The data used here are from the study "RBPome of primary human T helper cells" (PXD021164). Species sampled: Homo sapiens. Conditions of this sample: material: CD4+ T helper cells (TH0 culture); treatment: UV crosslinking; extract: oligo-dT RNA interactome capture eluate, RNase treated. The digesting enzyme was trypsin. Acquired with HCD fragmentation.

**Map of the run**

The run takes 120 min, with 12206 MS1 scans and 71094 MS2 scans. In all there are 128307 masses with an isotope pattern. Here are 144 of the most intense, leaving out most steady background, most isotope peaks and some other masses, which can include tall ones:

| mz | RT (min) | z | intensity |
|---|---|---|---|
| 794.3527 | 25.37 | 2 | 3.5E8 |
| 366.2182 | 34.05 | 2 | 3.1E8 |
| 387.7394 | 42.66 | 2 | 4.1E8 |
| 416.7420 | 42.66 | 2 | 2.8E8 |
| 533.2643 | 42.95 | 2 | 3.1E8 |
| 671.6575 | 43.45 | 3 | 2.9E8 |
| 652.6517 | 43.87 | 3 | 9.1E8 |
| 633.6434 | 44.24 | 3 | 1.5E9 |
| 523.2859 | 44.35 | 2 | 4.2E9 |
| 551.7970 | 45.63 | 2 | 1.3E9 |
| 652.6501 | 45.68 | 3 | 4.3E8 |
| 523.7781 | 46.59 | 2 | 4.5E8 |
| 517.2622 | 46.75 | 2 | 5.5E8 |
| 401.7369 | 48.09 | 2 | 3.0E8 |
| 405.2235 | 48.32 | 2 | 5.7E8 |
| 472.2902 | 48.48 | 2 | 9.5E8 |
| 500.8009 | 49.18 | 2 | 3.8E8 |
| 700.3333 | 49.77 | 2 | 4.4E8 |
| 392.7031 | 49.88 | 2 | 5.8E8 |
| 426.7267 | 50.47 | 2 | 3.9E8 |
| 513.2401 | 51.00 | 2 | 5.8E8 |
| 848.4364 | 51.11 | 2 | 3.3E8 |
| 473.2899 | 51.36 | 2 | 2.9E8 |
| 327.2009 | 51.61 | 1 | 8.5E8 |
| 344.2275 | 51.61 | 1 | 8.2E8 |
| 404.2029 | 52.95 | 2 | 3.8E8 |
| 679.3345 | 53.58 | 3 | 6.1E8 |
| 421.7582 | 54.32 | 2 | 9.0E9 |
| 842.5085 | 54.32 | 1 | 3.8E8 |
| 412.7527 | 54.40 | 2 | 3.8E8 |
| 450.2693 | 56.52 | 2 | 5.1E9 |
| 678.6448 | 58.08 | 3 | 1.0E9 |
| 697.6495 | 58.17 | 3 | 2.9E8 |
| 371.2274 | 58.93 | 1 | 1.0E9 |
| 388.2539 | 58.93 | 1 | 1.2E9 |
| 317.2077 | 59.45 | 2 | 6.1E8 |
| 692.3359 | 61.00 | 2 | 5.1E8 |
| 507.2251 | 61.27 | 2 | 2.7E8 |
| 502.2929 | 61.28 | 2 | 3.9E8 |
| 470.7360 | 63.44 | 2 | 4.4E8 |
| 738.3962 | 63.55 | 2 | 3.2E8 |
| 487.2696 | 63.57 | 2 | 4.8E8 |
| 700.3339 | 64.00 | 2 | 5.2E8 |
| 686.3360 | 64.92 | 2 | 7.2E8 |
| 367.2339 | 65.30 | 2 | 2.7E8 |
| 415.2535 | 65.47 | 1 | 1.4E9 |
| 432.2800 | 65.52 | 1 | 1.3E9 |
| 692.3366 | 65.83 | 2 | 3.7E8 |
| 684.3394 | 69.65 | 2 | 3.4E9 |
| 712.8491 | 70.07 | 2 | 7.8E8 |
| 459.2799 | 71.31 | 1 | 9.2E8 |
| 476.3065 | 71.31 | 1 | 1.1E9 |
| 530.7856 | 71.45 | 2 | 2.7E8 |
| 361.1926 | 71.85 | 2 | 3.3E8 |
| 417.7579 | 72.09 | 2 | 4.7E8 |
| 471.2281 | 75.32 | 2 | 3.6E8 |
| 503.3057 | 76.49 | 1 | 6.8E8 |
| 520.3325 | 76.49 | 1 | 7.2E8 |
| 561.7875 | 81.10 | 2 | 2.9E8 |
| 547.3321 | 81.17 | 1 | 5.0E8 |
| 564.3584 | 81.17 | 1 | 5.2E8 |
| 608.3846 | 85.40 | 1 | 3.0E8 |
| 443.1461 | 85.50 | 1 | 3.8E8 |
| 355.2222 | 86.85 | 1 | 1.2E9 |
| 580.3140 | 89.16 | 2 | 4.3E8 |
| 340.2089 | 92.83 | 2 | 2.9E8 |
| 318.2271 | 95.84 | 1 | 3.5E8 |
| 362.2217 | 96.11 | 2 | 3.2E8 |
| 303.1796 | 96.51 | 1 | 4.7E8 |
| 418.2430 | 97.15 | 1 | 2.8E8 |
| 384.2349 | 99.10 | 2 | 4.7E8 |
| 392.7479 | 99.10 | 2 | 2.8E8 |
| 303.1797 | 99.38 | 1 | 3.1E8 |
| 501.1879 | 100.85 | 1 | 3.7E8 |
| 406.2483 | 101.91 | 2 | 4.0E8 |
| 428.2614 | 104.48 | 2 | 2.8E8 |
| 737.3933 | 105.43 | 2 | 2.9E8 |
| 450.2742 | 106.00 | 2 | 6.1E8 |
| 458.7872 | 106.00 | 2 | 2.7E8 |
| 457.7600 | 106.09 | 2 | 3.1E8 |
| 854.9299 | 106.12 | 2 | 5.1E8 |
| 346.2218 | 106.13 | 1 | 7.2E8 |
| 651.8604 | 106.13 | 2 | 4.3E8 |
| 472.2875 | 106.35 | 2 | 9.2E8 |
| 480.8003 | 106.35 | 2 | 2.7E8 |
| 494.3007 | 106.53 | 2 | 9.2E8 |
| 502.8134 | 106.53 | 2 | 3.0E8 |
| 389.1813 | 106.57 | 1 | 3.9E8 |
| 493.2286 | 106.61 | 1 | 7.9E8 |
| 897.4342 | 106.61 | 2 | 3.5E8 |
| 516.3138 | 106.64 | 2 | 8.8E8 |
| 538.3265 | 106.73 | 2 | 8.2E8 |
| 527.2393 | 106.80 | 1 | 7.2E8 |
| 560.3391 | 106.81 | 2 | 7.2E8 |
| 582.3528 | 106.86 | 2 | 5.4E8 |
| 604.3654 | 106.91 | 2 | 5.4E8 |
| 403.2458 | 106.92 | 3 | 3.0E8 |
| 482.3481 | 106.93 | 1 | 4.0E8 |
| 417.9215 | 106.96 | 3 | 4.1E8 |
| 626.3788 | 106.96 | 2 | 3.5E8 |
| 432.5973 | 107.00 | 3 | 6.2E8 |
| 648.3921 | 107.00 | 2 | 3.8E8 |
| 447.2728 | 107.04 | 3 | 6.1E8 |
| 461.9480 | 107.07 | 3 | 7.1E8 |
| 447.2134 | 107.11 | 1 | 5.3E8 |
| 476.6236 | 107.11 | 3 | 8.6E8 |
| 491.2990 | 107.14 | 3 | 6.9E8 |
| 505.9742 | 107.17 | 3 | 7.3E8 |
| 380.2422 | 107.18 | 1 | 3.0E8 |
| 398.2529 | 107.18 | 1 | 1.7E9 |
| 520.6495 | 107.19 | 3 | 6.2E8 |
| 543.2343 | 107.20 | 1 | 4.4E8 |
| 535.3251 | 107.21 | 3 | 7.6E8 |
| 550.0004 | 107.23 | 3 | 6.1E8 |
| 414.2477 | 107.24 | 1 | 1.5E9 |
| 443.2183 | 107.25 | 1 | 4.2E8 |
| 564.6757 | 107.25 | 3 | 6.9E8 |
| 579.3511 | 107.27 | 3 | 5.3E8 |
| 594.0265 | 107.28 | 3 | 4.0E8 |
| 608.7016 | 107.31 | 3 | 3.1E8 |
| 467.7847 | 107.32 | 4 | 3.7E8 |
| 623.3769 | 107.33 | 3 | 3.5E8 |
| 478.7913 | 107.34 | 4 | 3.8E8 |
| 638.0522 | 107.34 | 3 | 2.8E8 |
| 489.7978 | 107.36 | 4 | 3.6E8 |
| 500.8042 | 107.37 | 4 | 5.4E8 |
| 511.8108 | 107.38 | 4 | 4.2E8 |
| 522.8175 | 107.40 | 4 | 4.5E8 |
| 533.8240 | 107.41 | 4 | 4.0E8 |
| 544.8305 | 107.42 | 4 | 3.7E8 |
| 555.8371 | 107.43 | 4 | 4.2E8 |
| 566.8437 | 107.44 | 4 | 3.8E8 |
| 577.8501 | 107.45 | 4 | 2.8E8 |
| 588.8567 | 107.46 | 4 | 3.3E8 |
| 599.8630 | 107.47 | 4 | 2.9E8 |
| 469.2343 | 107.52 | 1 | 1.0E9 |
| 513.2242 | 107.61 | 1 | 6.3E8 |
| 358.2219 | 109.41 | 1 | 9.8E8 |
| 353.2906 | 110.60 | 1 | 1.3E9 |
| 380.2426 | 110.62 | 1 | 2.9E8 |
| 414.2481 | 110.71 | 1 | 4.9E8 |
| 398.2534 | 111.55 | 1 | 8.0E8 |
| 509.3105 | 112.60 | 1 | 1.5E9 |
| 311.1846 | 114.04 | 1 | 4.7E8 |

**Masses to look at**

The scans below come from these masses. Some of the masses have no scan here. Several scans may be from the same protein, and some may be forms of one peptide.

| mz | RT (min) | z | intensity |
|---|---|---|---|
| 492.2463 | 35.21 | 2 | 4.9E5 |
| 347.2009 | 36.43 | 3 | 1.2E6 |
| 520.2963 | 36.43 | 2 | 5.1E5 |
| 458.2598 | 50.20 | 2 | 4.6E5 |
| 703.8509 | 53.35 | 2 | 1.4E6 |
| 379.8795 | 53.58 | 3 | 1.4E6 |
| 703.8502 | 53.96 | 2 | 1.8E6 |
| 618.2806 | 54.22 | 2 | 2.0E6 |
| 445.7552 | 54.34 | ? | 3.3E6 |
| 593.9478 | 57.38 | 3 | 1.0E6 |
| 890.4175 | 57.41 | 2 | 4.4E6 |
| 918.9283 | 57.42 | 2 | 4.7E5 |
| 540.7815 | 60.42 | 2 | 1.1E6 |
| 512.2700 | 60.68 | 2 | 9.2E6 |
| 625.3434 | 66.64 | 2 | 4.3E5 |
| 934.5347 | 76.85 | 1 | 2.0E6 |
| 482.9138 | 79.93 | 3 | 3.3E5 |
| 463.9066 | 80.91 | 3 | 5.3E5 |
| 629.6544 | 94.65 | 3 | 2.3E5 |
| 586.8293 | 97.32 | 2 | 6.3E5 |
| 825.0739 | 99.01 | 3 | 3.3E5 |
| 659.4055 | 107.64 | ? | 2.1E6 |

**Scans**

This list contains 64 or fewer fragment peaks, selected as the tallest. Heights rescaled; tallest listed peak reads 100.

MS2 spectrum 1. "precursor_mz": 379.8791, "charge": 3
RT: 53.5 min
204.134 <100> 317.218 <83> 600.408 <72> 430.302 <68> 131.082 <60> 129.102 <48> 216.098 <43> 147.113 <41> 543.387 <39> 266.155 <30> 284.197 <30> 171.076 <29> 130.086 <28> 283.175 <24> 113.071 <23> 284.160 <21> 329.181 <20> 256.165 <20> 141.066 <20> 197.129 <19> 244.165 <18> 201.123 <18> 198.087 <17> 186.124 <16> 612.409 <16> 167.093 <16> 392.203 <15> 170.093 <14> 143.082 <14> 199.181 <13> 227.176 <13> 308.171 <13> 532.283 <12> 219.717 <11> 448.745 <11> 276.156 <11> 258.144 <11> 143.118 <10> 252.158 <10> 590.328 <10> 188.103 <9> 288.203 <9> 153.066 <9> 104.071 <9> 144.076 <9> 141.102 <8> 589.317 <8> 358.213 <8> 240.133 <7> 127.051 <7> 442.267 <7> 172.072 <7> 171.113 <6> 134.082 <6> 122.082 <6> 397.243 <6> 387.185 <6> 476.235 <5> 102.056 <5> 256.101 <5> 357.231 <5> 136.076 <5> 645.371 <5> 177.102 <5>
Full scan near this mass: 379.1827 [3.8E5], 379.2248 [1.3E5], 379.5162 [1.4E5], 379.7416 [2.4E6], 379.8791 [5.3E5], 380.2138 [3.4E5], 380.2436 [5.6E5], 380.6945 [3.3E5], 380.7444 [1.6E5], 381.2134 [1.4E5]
Likeliest peptide: QLLH(cam)LAEEK
Match probability: 0.90
Identified fragments: 129.102 (y1-H2O); 147.113 (y1); 266.155 (b4-H2O 2+); 130.086 (y1-NH3); 392.203 (y6 2+); 532.283 (b4-NH3); 448.745 (y7 2+); 276.156 (y2); 258.144 (y2-H2O); 589.317 (y5); 358.213 (b6-H2O 2+); 387.185 (y3-H2O); 476.235 (y4); 102.056 (E immonium); 645.371 (b5-NH3)

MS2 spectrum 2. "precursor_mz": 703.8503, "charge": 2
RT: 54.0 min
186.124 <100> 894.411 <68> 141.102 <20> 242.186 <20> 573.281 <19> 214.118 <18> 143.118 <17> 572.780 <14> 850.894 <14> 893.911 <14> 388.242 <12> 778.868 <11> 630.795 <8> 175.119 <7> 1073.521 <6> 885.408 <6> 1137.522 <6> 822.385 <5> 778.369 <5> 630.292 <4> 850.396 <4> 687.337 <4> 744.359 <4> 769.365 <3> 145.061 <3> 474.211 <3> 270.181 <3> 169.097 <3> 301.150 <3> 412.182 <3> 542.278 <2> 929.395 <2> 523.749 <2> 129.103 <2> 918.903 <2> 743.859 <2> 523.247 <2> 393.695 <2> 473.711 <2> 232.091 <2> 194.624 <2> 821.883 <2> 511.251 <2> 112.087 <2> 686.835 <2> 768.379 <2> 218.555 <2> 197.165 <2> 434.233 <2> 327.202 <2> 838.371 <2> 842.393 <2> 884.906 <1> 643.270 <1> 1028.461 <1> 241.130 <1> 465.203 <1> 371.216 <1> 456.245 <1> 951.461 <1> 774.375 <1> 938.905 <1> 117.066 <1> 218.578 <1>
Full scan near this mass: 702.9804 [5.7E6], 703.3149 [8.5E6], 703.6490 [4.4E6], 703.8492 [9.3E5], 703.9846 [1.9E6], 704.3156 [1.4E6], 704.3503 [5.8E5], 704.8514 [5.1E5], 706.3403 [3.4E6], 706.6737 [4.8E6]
Likeliest peptide: (cam)-LVGEIM(ox)QETGTR
Match probability: 0.40
Identified fragments: 242.186 (a2); 143.118 (a1); 175.119 (y1); 1073.521 (y10-CH4SO); 1137.522 (y10); 270.181 (b2); 112.087 (R-NH3 immonium); 434.233 (y4); 327.202 (b3); 838.371 (y7); 456.245 (b4); 951.461 (y8); 774.375 (y7-CH4SO)

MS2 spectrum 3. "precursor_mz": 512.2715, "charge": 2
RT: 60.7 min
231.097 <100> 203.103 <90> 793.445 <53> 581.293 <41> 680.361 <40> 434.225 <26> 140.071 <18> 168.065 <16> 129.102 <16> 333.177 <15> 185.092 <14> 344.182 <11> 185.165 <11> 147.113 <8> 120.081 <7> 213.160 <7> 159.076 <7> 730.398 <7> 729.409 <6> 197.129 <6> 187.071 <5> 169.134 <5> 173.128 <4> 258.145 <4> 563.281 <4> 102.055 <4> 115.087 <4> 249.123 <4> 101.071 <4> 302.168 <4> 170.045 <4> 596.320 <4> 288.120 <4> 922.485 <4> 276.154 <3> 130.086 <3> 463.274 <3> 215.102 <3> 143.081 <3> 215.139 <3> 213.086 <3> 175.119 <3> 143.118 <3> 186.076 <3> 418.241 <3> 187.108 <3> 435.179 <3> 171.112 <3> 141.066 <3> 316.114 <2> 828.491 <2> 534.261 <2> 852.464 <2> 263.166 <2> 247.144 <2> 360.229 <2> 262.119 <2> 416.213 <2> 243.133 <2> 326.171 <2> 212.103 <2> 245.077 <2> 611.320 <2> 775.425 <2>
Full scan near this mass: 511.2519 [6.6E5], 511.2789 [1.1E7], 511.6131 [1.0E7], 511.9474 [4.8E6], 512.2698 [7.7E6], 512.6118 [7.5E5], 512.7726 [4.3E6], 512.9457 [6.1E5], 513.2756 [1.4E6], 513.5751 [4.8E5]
Likeliest peptide: TEIVFTGEK
Match probability: 0.99
Identified fragments: 231.097 (b2); 203.103 (a2); 793.445 (y7); 581.293 (y5); 680.361 (y6); 434.225 (y4); 129.102 (y1-H2O); 333.177 (y3); 344.182 (b3); 185.165 (internal IV-CO); 147.113 (y1); 120.081 (F immonium); 213.160 (internal IV); 159.076 (internal TG); 187.071 (internal GE); 258.145 (y2-H2O); 563.281 (y5-H2O); 102.055 (E immonium); 249.123 (internal FT); 288.120 (internal TGE); 922.485 (y8); 276.154 (y2); 130.086 (y1-NH3); 215.139 (internal EI-CO); 213.086 (b2-H2O); 141.066 (internal TG-H2O); 247.144 (internal VF); 360.229 (internal IVF); 416.213 (y4-H2O); 243.133 (internal EI); 326.171 (b3-H2O)

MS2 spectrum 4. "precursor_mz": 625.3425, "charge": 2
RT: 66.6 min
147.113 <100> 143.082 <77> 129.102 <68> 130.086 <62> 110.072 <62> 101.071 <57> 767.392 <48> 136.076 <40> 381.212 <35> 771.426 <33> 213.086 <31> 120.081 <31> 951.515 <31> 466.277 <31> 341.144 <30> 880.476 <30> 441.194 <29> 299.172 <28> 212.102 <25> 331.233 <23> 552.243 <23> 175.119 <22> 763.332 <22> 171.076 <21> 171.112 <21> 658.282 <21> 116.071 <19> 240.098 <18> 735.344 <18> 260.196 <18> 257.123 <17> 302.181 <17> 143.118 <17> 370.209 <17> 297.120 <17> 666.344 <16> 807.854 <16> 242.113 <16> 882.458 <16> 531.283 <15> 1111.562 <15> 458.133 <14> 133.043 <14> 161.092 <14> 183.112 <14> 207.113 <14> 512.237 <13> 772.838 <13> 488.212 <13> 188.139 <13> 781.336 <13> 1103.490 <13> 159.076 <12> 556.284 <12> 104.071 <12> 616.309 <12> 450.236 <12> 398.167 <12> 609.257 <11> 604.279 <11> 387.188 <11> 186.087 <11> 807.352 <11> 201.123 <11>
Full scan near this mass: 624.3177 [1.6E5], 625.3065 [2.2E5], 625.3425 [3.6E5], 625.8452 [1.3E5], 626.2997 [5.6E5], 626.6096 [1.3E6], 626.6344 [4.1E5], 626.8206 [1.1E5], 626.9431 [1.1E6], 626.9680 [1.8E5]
Likeliest peptide: LGQALTE(cam)VYAK
Match probability: 0.75
Identified fragments: 147.113 (y1); 129.102 (y1-H2O); 130.086 (y1-NH3); 101.071 (Q immonium); 767.392 (y6); 136.076 (Y immonium); 381.212 (y3); 951.515 (y8); 880.476 (y7); 299.172 (b3); 171.112 (b2); 257.123 (internal GQA); 143.118 (a2); 370.209 (b4); 666.344 (y5); 531.283 (y9-H2O 2+); 387.188 (internal TE(cam)V); 201.123 (y2-NH3)

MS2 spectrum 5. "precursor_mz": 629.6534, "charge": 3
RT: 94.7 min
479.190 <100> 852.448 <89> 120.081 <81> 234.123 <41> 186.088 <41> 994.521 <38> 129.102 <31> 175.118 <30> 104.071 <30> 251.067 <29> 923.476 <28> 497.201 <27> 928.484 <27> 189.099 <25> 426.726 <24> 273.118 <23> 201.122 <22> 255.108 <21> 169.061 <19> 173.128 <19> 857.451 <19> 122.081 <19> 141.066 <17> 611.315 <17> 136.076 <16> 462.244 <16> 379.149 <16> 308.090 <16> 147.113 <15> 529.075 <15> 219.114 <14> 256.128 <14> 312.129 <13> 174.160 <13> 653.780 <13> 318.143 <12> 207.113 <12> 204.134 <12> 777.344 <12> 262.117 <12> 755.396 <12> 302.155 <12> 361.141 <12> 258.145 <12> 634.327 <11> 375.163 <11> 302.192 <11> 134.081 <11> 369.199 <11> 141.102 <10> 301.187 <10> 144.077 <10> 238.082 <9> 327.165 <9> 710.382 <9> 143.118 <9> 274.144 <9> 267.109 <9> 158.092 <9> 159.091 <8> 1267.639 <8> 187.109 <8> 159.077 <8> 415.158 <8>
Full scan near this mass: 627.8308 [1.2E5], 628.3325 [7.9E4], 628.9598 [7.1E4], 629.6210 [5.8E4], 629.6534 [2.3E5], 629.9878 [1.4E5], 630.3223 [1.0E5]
Likeliest peptide: ANSFTVSSVAAPSWLH(cam)R
Match probability: 0.75
Identified fragments: 852.448 (y6); 120.081 (F immonium); 186.088 (b2); 994.521 (y8); 175.118 (y1); 923.476 (y7); 426.726 (y6 2+); 273.118 (b3); 255.108 (b3-H2O); 169.061 (b2-NH3); 462.244 (y7 2+); 256.128 (internal APS); 777.344 (b8-NH3); 755.396 (y5); 258.145 (internal SVA); 634.327 (y11 2+); 369.199 (y2); 327.165 (internal AAPS); 158.092 (a2); 159.091 (W immonium); 1267.639 (y11)

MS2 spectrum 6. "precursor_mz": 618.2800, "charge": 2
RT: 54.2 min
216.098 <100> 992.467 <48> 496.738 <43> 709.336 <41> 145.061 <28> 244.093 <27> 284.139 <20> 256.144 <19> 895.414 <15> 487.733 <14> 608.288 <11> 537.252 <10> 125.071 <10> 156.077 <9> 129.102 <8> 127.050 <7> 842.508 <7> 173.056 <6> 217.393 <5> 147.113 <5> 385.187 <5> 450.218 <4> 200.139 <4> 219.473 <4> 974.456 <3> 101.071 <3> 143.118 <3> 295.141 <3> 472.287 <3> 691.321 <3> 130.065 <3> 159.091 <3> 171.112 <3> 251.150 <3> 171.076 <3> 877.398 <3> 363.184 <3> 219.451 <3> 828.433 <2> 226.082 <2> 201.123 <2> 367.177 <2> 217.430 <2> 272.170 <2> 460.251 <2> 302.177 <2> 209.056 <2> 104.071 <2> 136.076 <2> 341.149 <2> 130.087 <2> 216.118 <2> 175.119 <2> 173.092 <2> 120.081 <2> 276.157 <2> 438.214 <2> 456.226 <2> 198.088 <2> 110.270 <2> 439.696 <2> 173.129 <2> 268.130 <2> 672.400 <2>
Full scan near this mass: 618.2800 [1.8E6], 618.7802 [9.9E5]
Likeliest peptide: (cam)-DAPWTASSSEK
Match probability: 0.60
Runners-up: D(cam)APWTASSSEK [0.25]
The fragments leave the site open.
Identified fragments, assuming the first: 216.098 (a2); 992.467 (y9); 496.738 (y9 2+); 709.336 (y7); 145.061 (a1); 244.093 (b2); 284.139 (internal PW); 256.144 (internal PW-CO); 895.414 (y8); 487.733 (y9-H2O 2+); 608.288 (y6); 537.252 (y5); 129.102 (y1-H2O); 173.056 (b1); 147.113 (y1); 385.187 (internal PWT); 450.218 (y4); 974.456 (y9-H2O); 691.321 (y7-H2O); 159.091 (W immonium); 877.398 (y8-H2O); 363.184 (y3); 226.082 (b2-H2O); 367.177 (internal PWT-H2O); 341.149 (b3); 130.087 (y1-NH3); 173.092 (internal TA); 276.157 (y2); 456.226 (internal APWT); 439.696 (y8-NH3 2+)

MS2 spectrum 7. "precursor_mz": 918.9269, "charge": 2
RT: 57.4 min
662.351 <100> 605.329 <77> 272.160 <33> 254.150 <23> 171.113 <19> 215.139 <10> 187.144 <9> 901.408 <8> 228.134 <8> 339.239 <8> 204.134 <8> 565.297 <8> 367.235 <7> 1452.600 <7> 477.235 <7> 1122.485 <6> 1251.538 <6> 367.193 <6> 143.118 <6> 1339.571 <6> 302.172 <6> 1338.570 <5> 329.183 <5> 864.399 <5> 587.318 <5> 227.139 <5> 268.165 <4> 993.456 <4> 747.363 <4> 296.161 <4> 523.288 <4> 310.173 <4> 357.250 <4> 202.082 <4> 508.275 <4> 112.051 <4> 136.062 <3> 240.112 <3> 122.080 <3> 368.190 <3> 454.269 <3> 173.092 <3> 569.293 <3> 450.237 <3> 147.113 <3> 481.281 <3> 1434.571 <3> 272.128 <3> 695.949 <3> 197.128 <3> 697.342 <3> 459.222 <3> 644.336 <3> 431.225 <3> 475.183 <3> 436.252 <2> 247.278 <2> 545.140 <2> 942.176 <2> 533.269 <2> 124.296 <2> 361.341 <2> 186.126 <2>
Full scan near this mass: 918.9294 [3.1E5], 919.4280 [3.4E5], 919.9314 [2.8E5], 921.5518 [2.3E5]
Likeliest peptide: VATLNSEEESD(cam)PPTYK
Match probability: 0.55
Runners-up: VATLNSEEE(cam)SDPPTYK [0.05]; VATLNSEEESDPPTYK(cam) [0.05]
The fragments leave the site open.
Identified fragments, assuming the first: 605.329 (y5); 272.160 (b3); 254.150 (b3-H2O); 171.113 (b2); 215.139 (internal TL); 187.144 (internal TL-CO); 228.134 (internal LN); 367.235 (b4-H2O); 1452.600 (y12); 1122.485 (y9); 1251.538 (y10); 143.118 (a2); 1339.571 (y11 isotope); 1338.570 (y11); 329.183 (internal TLN); 587.318 (y5-H2O); 993.456 (y8); 296.161 (internal PPT); 310.173 (y2); 202.082 (internal NS); 508.275 (y4); 173.092 (internal AT); 569.293 (b6-NH3); 147.113 (y1); 481.281 (b5-H2O); 197.128 (internal TL-H2O); 459.222 (internal PPTY)

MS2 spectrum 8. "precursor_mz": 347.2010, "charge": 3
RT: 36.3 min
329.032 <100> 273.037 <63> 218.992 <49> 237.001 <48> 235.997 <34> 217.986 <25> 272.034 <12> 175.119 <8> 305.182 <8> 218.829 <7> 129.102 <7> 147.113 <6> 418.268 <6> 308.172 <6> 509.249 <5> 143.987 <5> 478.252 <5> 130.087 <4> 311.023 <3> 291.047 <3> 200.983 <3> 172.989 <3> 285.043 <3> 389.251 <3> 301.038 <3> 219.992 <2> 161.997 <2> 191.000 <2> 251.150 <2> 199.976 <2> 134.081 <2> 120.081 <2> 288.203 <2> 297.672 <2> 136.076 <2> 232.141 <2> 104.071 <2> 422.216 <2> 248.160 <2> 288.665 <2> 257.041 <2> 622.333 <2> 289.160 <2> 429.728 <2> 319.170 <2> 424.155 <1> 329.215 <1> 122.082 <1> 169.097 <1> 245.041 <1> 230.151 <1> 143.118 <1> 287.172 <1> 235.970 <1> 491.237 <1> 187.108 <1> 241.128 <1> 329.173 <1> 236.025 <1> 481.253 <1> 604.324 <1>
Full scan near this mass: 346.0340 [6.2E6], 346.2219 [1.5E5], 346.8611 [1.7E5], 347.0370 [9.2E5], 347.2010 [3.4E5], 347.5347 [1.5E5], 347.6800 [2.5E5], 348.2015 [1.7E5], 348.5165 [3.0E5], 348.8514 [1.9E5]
Likeliest peptide: (cam)-LHNSLIGTK
Match probability: 0.30
Runners-up: LH(cam)NSLIGTK [0.10]
The fragments leave the site open.
Identified fragments, assuming the first: 305.182 (y3); 129.102 (y1-H2O); 147.113 (y1); 418.268 (y4); 308.172 (b2); 509.249 (b4); 130.087 (y1-NH3); 422.216 (b3); 248.160 (y2); 622.333 (b5); 230.151 (y2-H2O); 143.118 (a1); 287.172 (y3-H2O); 491.237 (b4-H2O); 481.253 (a4); 604.324 (b5-H2O)

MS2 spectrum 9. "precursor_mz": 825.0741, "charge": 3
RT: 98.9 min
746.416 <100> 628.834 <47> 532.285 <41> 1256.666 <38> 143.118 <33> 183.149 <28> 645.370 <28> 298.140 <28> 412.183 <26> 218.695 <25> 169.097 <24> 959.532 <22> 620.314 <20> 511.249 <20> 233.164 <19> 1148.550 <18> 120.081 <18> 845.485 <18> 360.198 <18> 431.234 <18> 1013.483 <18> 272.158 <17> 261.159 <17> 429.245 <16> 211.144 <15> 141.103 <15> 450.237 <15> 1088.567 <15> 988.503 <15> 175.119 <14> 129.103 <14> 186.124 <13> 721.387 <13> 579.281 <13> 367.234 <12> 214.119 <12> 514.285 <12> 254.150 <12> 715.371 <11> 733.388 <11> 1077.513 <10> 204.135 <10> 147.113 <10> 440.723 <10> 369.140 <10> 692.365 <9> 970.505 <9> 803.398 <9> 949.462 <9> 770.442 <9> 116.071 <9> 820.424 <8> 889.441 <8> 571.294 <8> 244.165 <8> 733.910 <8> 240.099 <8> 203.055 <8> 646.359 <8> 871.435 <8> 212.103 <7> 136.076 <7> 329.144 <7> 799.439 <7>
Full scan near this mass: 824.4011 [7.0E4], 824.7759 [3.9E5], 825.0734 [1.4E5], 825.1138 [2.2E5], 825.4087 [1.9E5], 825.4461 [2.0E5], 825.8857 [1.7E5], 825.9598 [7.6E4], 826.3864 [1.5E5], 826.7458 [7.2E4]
Likeliest peptide: (cam)-ITLEGPTEDVNVAQEQIEGM(ox)VK
Match probability: 0.70
Identified fragments: 143.118 (a1); 1148.550 (y10); 1013.483 (b9); 272.158 (b2); 450.237 (y4); 129.103 (y1-H2O); 579.281 (y5); 367.234 (b3-H2O); 514.285 (b4); 254.150 (b2-H2O); 1077.513 (y9); 147.113 (y1); 692.365 (y6); 803.398 (y7-NH3); 949.462 (y8); 820.424 (y7); 244.165 (a2)

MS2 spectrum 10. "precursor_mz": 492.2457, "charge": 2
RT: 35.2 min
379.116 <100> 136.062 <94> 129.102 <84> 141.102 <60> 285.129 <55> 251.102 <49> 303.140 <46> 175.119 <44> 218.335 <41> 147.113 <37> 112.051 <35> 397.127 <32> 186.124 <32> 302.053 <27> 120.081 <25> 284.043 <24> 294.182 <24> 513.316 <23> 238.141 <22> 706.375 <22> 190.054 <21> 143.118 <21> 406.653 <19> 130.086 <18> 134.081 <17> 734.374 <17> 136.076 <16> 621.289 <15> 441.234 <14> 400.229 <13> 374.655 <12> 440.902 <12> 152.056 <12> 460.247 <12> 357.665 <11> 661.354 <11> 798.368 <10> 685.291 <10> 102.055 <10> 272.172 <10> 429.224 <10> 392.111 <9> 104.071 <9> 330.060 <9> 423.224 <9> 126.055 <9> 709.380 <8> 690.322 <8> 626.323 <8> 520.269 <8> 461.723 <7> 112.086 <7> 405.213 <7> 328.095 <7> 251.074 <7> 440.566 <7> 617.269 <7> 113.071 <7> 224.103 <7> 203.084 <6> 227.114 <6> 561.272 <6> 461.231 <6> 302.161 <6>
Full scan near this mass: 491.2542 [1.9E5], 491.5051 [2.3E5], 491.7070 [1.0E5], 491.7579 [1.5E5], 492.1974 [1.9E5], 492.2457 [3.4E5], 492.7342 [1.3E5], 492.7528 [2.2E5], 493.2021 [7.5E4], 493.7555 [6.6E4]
Likeliest peptide: (cam)-KIM(ox)DEFK
Match probability: 0.35
Runners-up: K(cam)IM(ox)DEFK [0.05]
The fragments leave the site open.
Identified fragments, assuming the first: 129.102 (y1-H2O); 147.113 (y1); 186.124 (b1); 120.081 (F immonium); 294.182 (y2); 130.086 (y1-NH3); 734.374 (y6-CH4SO); 621.289 (y5-CH4SO); 460.247 (precursor-CH4SO 2+); 798.368 (y6); 685.291 (y5); 102.055 (E immonium); 429.224 (b3-NH3); 423.224 (y3); 690.322 (b5); 405.213 (y3-H2O); 561.272 (b4)

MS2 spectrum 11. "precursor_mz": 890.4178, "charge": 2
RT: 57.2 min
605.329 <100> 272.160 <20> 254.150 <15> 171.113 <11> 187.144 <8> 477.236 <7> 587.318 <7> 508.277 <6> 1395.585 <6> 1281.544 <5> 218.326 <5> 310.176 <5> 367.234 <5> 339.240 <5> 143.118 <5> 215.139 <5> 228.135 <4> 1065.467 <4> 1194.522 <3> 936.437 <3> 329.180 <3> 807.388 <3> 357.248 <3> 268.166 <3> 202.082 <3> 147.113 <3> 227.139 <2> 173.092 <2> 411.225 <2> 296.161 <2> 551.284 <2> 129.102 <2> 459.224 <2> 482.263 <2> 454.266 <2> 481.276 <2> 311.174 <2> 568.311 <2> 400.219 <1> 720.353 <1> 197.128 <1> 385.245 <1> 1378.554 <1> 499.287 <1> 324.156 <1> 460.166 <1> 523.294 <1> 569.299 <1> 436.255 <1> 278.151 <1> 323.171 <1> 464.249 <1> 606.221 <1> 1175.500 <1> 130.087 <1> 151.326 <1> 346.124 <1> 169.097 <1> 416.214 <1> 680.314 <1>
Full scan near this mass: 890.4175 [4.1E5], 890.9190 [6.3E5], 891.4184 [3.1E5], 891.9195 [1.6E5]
Likeliest peptide: VATLNSEEESDPPTYK
Match probability: 0.99
Identified fragments: 605.329 (y5); 272.160 (b3); 254.150 (b3-H2O); 171.113 (b2); 187.144 (internal TL-CO); 587.318 (y5-H2O); 508.277 (y4); 1395.585 (y12); 1281.544 (y11); 310.176 (y2); 367.234 (b4-H2O); 143.118 (a2); 215.139 (internal TL); 228.135 (internal LN); 1065.467 (y9); 1194.522 (y10); 936.437 (y8); 329.180 (internal TLN); 807.388 (y7); 357.248 (a4); 202.082 (internal NS); 147.113 (y1); 173.092 (internal AT); 411.225 (y3); 296.161 (internal PPT); 129.102 (y1-H2O); 459.224 (internal PPTY); 482.263 (b5-NH3); 481.276 (b5-H2O); 311.174 (internal TLN-H2O); 568.311 (b6-H2O); 400.219 (internal ATLN); 720.353 (y6); 197.128 (internal TL-H2O); 385.245 (b4); 1378.554 (y12-NH3); 499.287 (b5); 460.166 (internal NSEE); 569.299 (b6-NH3); 278.151 (internal PPT-H2O); 1175.500 (b11); 130.087 (y1-NH3); 346.124 (internal SEE); 416.214 (internal TLNS)

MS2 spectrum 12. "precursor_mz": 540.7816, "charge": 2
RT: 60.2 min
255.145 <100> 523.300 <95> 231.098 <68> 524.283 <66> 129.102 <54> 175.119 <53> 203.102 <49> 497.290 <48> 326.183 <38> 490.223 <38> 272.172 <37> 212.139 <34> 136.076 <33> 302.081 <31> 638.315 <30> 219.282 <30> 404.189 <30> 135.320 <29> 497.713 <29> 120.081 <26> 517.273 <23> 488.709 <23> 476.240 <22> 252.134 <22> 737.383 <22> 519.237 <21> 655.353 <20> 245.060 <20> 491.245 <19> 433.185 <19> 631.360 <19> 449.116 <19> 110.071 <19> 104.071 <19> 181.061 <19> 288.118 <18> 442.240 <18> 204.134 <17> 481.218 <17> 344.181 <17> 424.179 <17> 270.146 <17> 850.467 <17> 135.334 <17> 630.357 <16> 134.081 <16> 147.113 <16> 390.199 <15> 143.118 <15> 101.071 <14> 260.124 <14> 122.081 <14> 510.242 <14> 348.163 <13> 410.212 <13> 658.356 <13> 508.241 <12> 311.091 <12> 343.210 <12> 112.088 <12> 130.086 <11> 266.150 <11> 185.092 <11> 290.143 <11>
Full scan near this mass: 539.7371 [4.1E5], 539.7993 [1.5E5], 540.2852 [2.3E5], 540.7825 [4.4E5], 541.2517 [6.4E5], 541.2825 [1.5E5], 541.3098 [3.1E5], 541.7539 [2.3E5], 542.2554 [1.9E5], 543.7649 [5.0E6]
Compared with scan 3, the neutral mass is about 57.02 Da heavier. Shared peaks include scan 3's b2, b3 and y1. Moved by the same mass: that scan's y3 to 390.199, y4 to 491.245, y5 to 638.315, y6 to 737.383, y7 to 850.467.
Likeliest peptide: TEIVFTGE(cam)K
Match probability: 0.75
Identified fragments: 231.098 (b2); 129.102 (y1-H2O); 203.102 (a2); 638.315 (y5); 120.081 (F immonium); 737.383 (y6); 491.245 (y4); 344.181 (b3); 850.467 (y7); 147.113 (y1); 390.199 (y3); 130.086 (y1-NH3)

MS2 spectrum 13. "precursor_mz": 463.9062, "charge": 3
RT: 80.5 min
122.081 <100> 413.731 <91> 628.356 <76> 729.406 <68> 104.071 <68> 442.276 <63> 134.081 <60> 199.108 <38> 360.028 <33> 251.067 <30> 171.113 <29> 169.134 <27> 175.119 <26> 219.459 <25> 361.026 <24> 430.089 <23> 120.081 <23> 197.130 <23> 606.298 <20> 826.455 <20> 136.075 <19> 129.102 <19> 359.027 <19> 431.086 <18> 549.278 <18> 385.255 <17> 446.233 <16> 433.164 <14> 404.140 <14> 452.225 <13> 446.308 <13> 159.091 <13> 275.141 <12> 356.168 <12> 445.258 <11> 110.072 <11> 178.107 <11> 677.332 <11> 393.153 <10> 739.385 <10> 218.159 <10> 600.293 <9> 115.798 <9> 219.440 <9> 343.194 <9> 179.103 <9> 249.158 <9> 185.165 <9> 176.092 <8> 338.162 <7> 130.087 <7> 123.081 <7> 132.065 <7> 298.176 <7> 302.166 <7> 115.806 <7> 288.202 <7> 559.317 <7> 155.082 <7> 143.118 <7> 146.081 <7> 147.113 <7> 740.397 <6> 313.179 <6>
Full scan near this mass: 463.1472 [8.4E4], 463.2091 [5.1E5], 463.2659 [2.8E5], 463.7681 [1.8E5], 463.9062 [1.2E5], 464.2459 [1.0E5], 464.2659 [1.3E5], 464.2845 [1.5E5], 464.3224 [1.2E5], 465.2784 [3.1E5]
Likeliest peptide: AFHPFIAGPYNR
Match probability: 0.90
Identified fragments: 175.119 (y1); 120.081 (F immonium); 606.298 (y5); 136.075 (Y immonium); 549.278 (y4); 452.225 (y3); 275.141 (y4 2+); 356.168 (b3); 110.072 (H immonium); 677.332 (y6); 600.293 (b5); 338.162 (b3-H2O)

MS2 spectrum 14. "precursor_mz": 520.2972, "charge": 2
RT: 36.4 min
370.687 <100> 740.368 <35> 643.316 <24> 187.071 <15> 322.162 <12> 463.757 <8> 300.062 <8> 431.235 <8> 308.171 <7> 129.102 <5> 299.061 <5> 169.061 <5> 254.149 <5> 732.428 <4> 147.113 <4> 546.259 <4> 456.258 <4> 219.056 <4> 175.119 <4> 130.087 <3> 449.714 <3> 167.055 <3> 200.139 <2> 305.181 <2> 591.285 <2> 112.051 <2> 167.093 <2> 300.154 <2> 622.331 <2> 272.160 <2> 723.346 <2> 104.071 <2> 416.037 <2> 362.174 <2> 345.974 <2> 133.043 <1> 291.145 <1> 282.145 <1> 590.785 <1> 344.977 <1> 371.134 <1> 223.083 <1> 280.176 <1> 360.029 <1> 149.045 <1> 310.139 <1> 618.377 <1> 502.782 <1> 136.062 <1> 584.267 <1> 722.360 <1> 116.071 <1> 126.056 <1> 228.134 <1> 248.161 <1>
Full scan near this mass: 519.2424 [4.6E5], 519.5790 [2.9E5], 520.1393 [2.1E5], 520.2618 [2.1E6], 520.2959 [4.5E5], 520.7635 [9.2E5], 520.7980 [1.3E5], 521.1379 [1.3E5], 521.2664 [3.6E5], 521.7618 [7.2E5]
Likeliest peptide: LH(cam)NSLIGTK
Match probability: 0.35
Identified fragments: 463.757 (y8 2+); 308.171 (b2); 129.102 (y1-H2O); 732.428 (y7); 147.113 (y1); 130.087 (y1-NH3); 305.181 (y3); 622.331 (b5); 280.176 (a2); 618.377 (y6); 248.161 (y2)

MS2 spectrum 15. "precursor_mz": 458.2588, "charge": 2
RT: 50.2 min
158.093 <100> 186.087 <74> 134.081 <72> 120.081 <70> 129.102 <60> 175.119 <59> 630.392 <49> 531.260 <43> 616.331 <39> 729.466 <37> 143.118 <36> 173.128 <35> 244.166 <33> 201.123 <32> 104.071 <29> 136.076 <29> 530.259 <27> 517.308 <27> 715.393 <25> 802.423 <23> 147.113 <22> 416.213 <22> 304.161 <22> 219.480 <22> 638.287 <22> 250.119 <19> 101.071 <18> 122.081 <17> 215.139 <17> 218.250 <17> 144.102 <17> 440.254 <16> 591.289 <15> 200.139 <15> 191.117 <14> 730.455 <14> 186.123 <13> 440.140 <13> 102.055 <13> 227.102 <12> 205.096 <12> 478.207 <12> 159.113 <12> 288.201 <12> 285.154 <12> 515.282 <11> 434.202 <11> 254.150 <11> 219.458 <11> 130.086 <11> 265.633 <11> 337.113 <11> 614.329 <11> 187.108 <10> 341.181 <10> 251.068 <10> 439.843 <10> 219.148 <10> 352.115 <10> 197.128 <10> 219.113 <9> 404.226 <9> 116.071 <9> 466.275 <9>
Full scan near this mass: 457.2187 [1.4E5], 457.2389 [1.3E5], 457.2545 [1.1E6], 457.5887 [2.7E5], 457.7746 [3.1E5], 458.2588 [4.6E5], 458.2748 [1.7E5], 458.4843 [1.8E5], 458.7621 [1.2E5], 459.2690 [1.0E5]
Likeliest peptide: LSVTVD(cam)PK
Match probability: 0.90
Identified fragments: 129.102 (y1-H2O); 616.331 (y5); 173.128 (a2); 244.166 (y2); 201.123 (b2); 715.393 (y6); 802.423 (y7); 147.113 (y1); 416.213 (y3); 515.282 (y4); 130.086 (y1-NH3)

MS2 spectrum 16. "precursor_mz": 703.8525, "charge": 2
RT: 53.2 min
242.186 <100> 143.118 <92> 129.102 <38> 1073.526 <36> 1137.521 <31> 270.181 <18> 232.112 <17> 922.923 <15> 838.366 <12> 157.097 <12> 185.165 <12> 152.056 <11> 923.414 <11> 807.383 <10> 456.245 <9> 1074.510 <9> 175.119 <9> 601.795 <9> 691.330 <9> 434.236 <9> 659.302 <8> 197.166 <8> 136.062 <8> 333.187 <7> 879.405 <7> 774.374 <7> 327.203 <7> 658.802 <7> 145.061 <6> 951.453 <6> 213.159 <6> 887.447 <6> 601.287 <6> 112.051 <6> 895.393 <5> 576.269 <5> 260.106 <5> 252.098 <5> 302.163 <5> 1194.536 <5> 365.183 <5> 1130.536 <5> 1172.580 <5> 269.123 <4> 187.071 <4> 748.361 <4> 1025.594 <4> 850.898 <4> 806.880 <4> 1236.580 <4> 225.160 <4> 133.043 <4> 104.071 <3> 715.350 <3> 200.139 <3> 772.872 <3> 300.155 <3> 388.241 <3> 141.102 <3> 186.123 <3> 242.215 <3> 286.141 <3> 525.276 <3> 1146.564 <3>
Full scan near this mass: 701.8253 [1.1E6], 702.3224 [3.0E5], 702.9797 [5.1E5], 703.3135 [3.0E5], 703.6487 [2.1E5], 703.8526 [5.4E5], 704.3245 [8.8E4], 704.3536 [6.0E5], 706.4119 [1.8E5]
Likeliest peptide: (cam)-LVGEIM(ox)QETGTR
Match probability: 0.55
Runners-up: LVGE(cam)IM(ox)QETGTR [0.15]
The fragments leave the site open.
Identified fragments, assuming the first: 242.186 (a2); 143.118 (a1); 129.102 (internal VG-CO); 1073.526 (y10-CH4SO); 1137.521 (y10); 270.181 (b2); 838.366 (y7); 157.097 (internal VG); 456.245 (b4); 1074.510 (b9); 175.119 (y1); 691.330 (y6); 434.236 (y4); 333.187 (y3); 774.374 (y7-CH4SO); 327.203 (b3); 951.453 (y8); 1172.580 (y11-CH4SO); 187.071 (internal GE); 1236.580 (y11); 300.155 (internal GEI); 286.141 (internal VGE)

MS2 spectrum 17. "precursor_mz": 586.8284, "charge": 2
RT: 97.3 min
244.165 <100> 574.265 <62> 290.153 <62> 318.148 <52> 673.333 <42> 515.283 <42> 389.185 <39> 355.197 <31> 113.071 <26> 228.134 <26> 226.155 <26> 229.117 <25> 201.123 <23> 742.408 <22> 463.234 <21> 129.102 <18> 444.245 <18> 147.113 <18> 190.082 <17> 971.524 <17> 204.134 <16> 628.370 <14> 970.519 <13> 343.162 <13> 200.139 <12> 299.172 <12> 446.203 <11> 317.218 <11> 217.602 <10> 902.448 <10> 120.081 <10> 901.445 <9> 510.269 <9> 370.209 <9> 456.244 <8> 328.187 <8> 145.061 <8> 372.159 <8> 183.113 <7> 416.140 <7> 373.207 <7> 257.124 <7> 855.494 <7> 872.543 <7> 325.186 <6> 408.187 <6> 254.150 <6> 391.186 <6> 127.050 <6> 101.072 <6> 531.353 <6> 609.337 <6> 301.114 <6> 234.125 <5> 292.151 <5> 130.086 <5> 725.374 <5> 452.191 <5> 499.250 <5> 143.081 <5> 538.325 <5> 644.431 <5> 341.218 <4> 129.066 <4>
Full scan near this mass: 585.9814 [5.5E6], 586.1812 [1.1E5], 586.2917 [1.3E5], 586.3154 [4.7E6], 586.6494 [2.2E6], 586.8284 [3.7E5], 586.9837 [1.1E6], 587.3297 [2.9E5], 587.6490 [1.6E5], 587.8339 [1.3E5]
Likeliest peptide: (cam)-DQDLITIIGK
Match probability: 0.30
Runners-up: D(cam)QDLITIIGK [0.10]
The fragments leave the site open.
Identified fragments, assuming the first: 129.102 (y1-H2O); 147.113 (y1); 204.134 (y2); 317.218 (y3); 145.061 (a1); 416.140 (b3); 872.543 (y8); 101.072 (Q immonium); 531.353 (y5); 301.114 (b2); 130.086 (y1-NH3); 644.431 (y6)

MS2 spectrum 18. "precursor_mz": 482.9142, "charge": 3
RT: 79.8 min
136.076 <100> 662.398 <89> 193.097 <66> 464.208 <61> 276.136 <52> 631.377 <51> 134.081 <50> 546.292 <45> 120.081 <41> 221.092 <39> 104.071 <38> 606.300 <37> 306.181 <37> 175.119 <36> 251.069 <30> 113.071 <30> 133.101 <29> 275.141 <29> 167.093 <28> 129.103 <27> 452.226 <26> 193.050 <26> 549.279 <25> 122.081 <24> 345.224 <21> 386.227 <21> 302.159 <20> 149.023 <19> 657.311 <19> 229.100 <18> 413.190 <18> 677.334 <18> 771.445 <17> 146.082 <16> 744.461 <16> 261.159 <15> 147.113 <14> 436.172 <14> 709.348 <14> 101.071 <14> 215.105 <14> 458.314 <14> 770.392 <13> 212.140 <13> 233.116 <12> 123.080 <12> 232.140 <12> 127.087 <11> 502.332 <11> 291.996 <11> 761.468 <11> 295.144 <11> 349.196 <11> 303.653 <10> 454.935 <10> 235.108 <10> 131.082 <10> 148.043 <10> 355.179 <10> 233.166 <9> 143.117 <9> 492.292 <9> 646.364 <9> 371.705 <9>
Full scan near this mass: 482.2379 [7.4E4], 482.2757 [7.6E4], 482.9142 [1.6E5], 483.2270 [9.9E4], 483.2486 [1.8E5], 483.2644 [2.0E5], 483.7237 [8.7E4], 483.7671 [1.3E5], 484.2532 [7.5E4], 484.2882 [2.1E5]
Relative to scan 13, this peptide measures about 57.02 Da heavier. Recurring here: that scan's y1, y3, y4, y4 2+, y5 and y6. Moved by the same mass: scan 13's b3 to 413.190, b5 to 657.311.
Likeliest peptide: AFH(cam)PFIAGPYNR
Match probability: 0.50
Runners-up: (cam)-AFHPFIAGPYNR [0.20]
The fragments leave the site open.
Identified fragments, assuming the first: 136.076 (Y immonium); 120.081 (F immonium); 606.300 (y5); 175.119 (y1); 275.141 (y4 2+); 452.226 (y3); 549.279 (y4); 657.311 (b5); 413.190 (b3); 677.334 (y6); 770.392 (b6); 295.144 (y5-NH3 2+); 303.653 (y5 2+)

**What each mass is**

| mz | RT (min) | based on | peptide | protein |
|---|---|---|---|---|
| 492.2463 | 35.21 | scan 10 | (cam)-KIM(ox)DEFK (only a guess) | HDLBP, if the peptide is right |
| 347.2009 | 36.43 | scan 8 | (cam)-LHNSLIGTK (only a guess) | HDLBP, if the peptide is right |
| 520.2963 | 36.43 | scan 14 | LH(cam)NSLIGTK (only a guess) | HDLBP, if the peptide is right |
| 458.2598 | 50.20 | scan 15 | LSVTVD(cam)PK | HDLBP |
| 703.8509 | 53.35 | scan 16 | (cam)-LVGEIM(ox)QETGTR (uncertain) | HDLBP, if the peptide is right |
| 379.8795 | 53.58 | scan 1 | QLLH(cam)LAEEK | HDLBP |
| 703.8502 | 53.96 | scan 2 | (cam)-LVGEIM(ox)QETGTR (only a guess) | HDLBP, if the peptide is right |
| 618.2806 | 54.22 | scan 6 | (cam)-DAPWTASSSEK (site uncertain) | HDLBP |
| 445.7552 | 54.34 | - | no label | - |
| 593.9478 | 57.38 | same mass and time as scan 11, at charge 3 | VATLNSEEESDPPTYK | HDLBP |
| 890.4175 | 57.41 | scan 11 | VATLNSEEESDPPTYK | HDLBP |
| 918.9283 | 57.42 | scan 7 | VATLNSEEESD(cam)PPTYK (uncertain) | HDLBP, if the peptide is right |
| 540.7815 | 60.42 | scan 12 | TEIVFTGE(cam)K (uncertain) | HDLBP, if the peptide is right |
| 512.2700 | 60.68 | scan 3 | TEIVFTGEK | HDLBP |
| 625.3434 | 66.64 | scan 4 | LGQALTE(cam)VYAK (uncertain) | HDLBP, if the peptide is right |
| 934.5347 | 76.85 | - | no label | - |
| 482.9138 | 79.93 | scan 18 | AFH(cam)PFIAGPYNR (uncertain) | HDLBP, if the peptide is right |
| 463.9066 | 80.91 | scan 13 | AFHPFIAGPYNR | HDLBP |
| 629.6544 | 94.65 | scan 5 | ANSFTVSSVAAPSWLH(cam)R (uncertain) | HDLBP, if the peptide is right |
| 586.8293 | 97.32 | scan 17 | (cam)-DQDLITIIGK (only a guess) | HDLBP, if the peptide is right |
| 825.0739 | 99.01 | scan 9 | (cam)-ITLEGPTEDVNVAQEQIEGM(ox)VK (uncertain) | HDLBP, if the peptide is right |
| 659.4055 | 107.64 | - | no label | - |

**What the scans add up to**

- Scans 1, 3, 6, 11, 13 and 15: 6 peptides of Vigilin (HDLBP, Q00341). These scans cover residues 26-41, 232-243, 266-274, 715-723, 1055-1062 and 1230-1240 of its 1268 residues. Scans 2, 4, 5, 7, 8, 9, 10, 12, 14, 16, 17 and 18 may belong here too.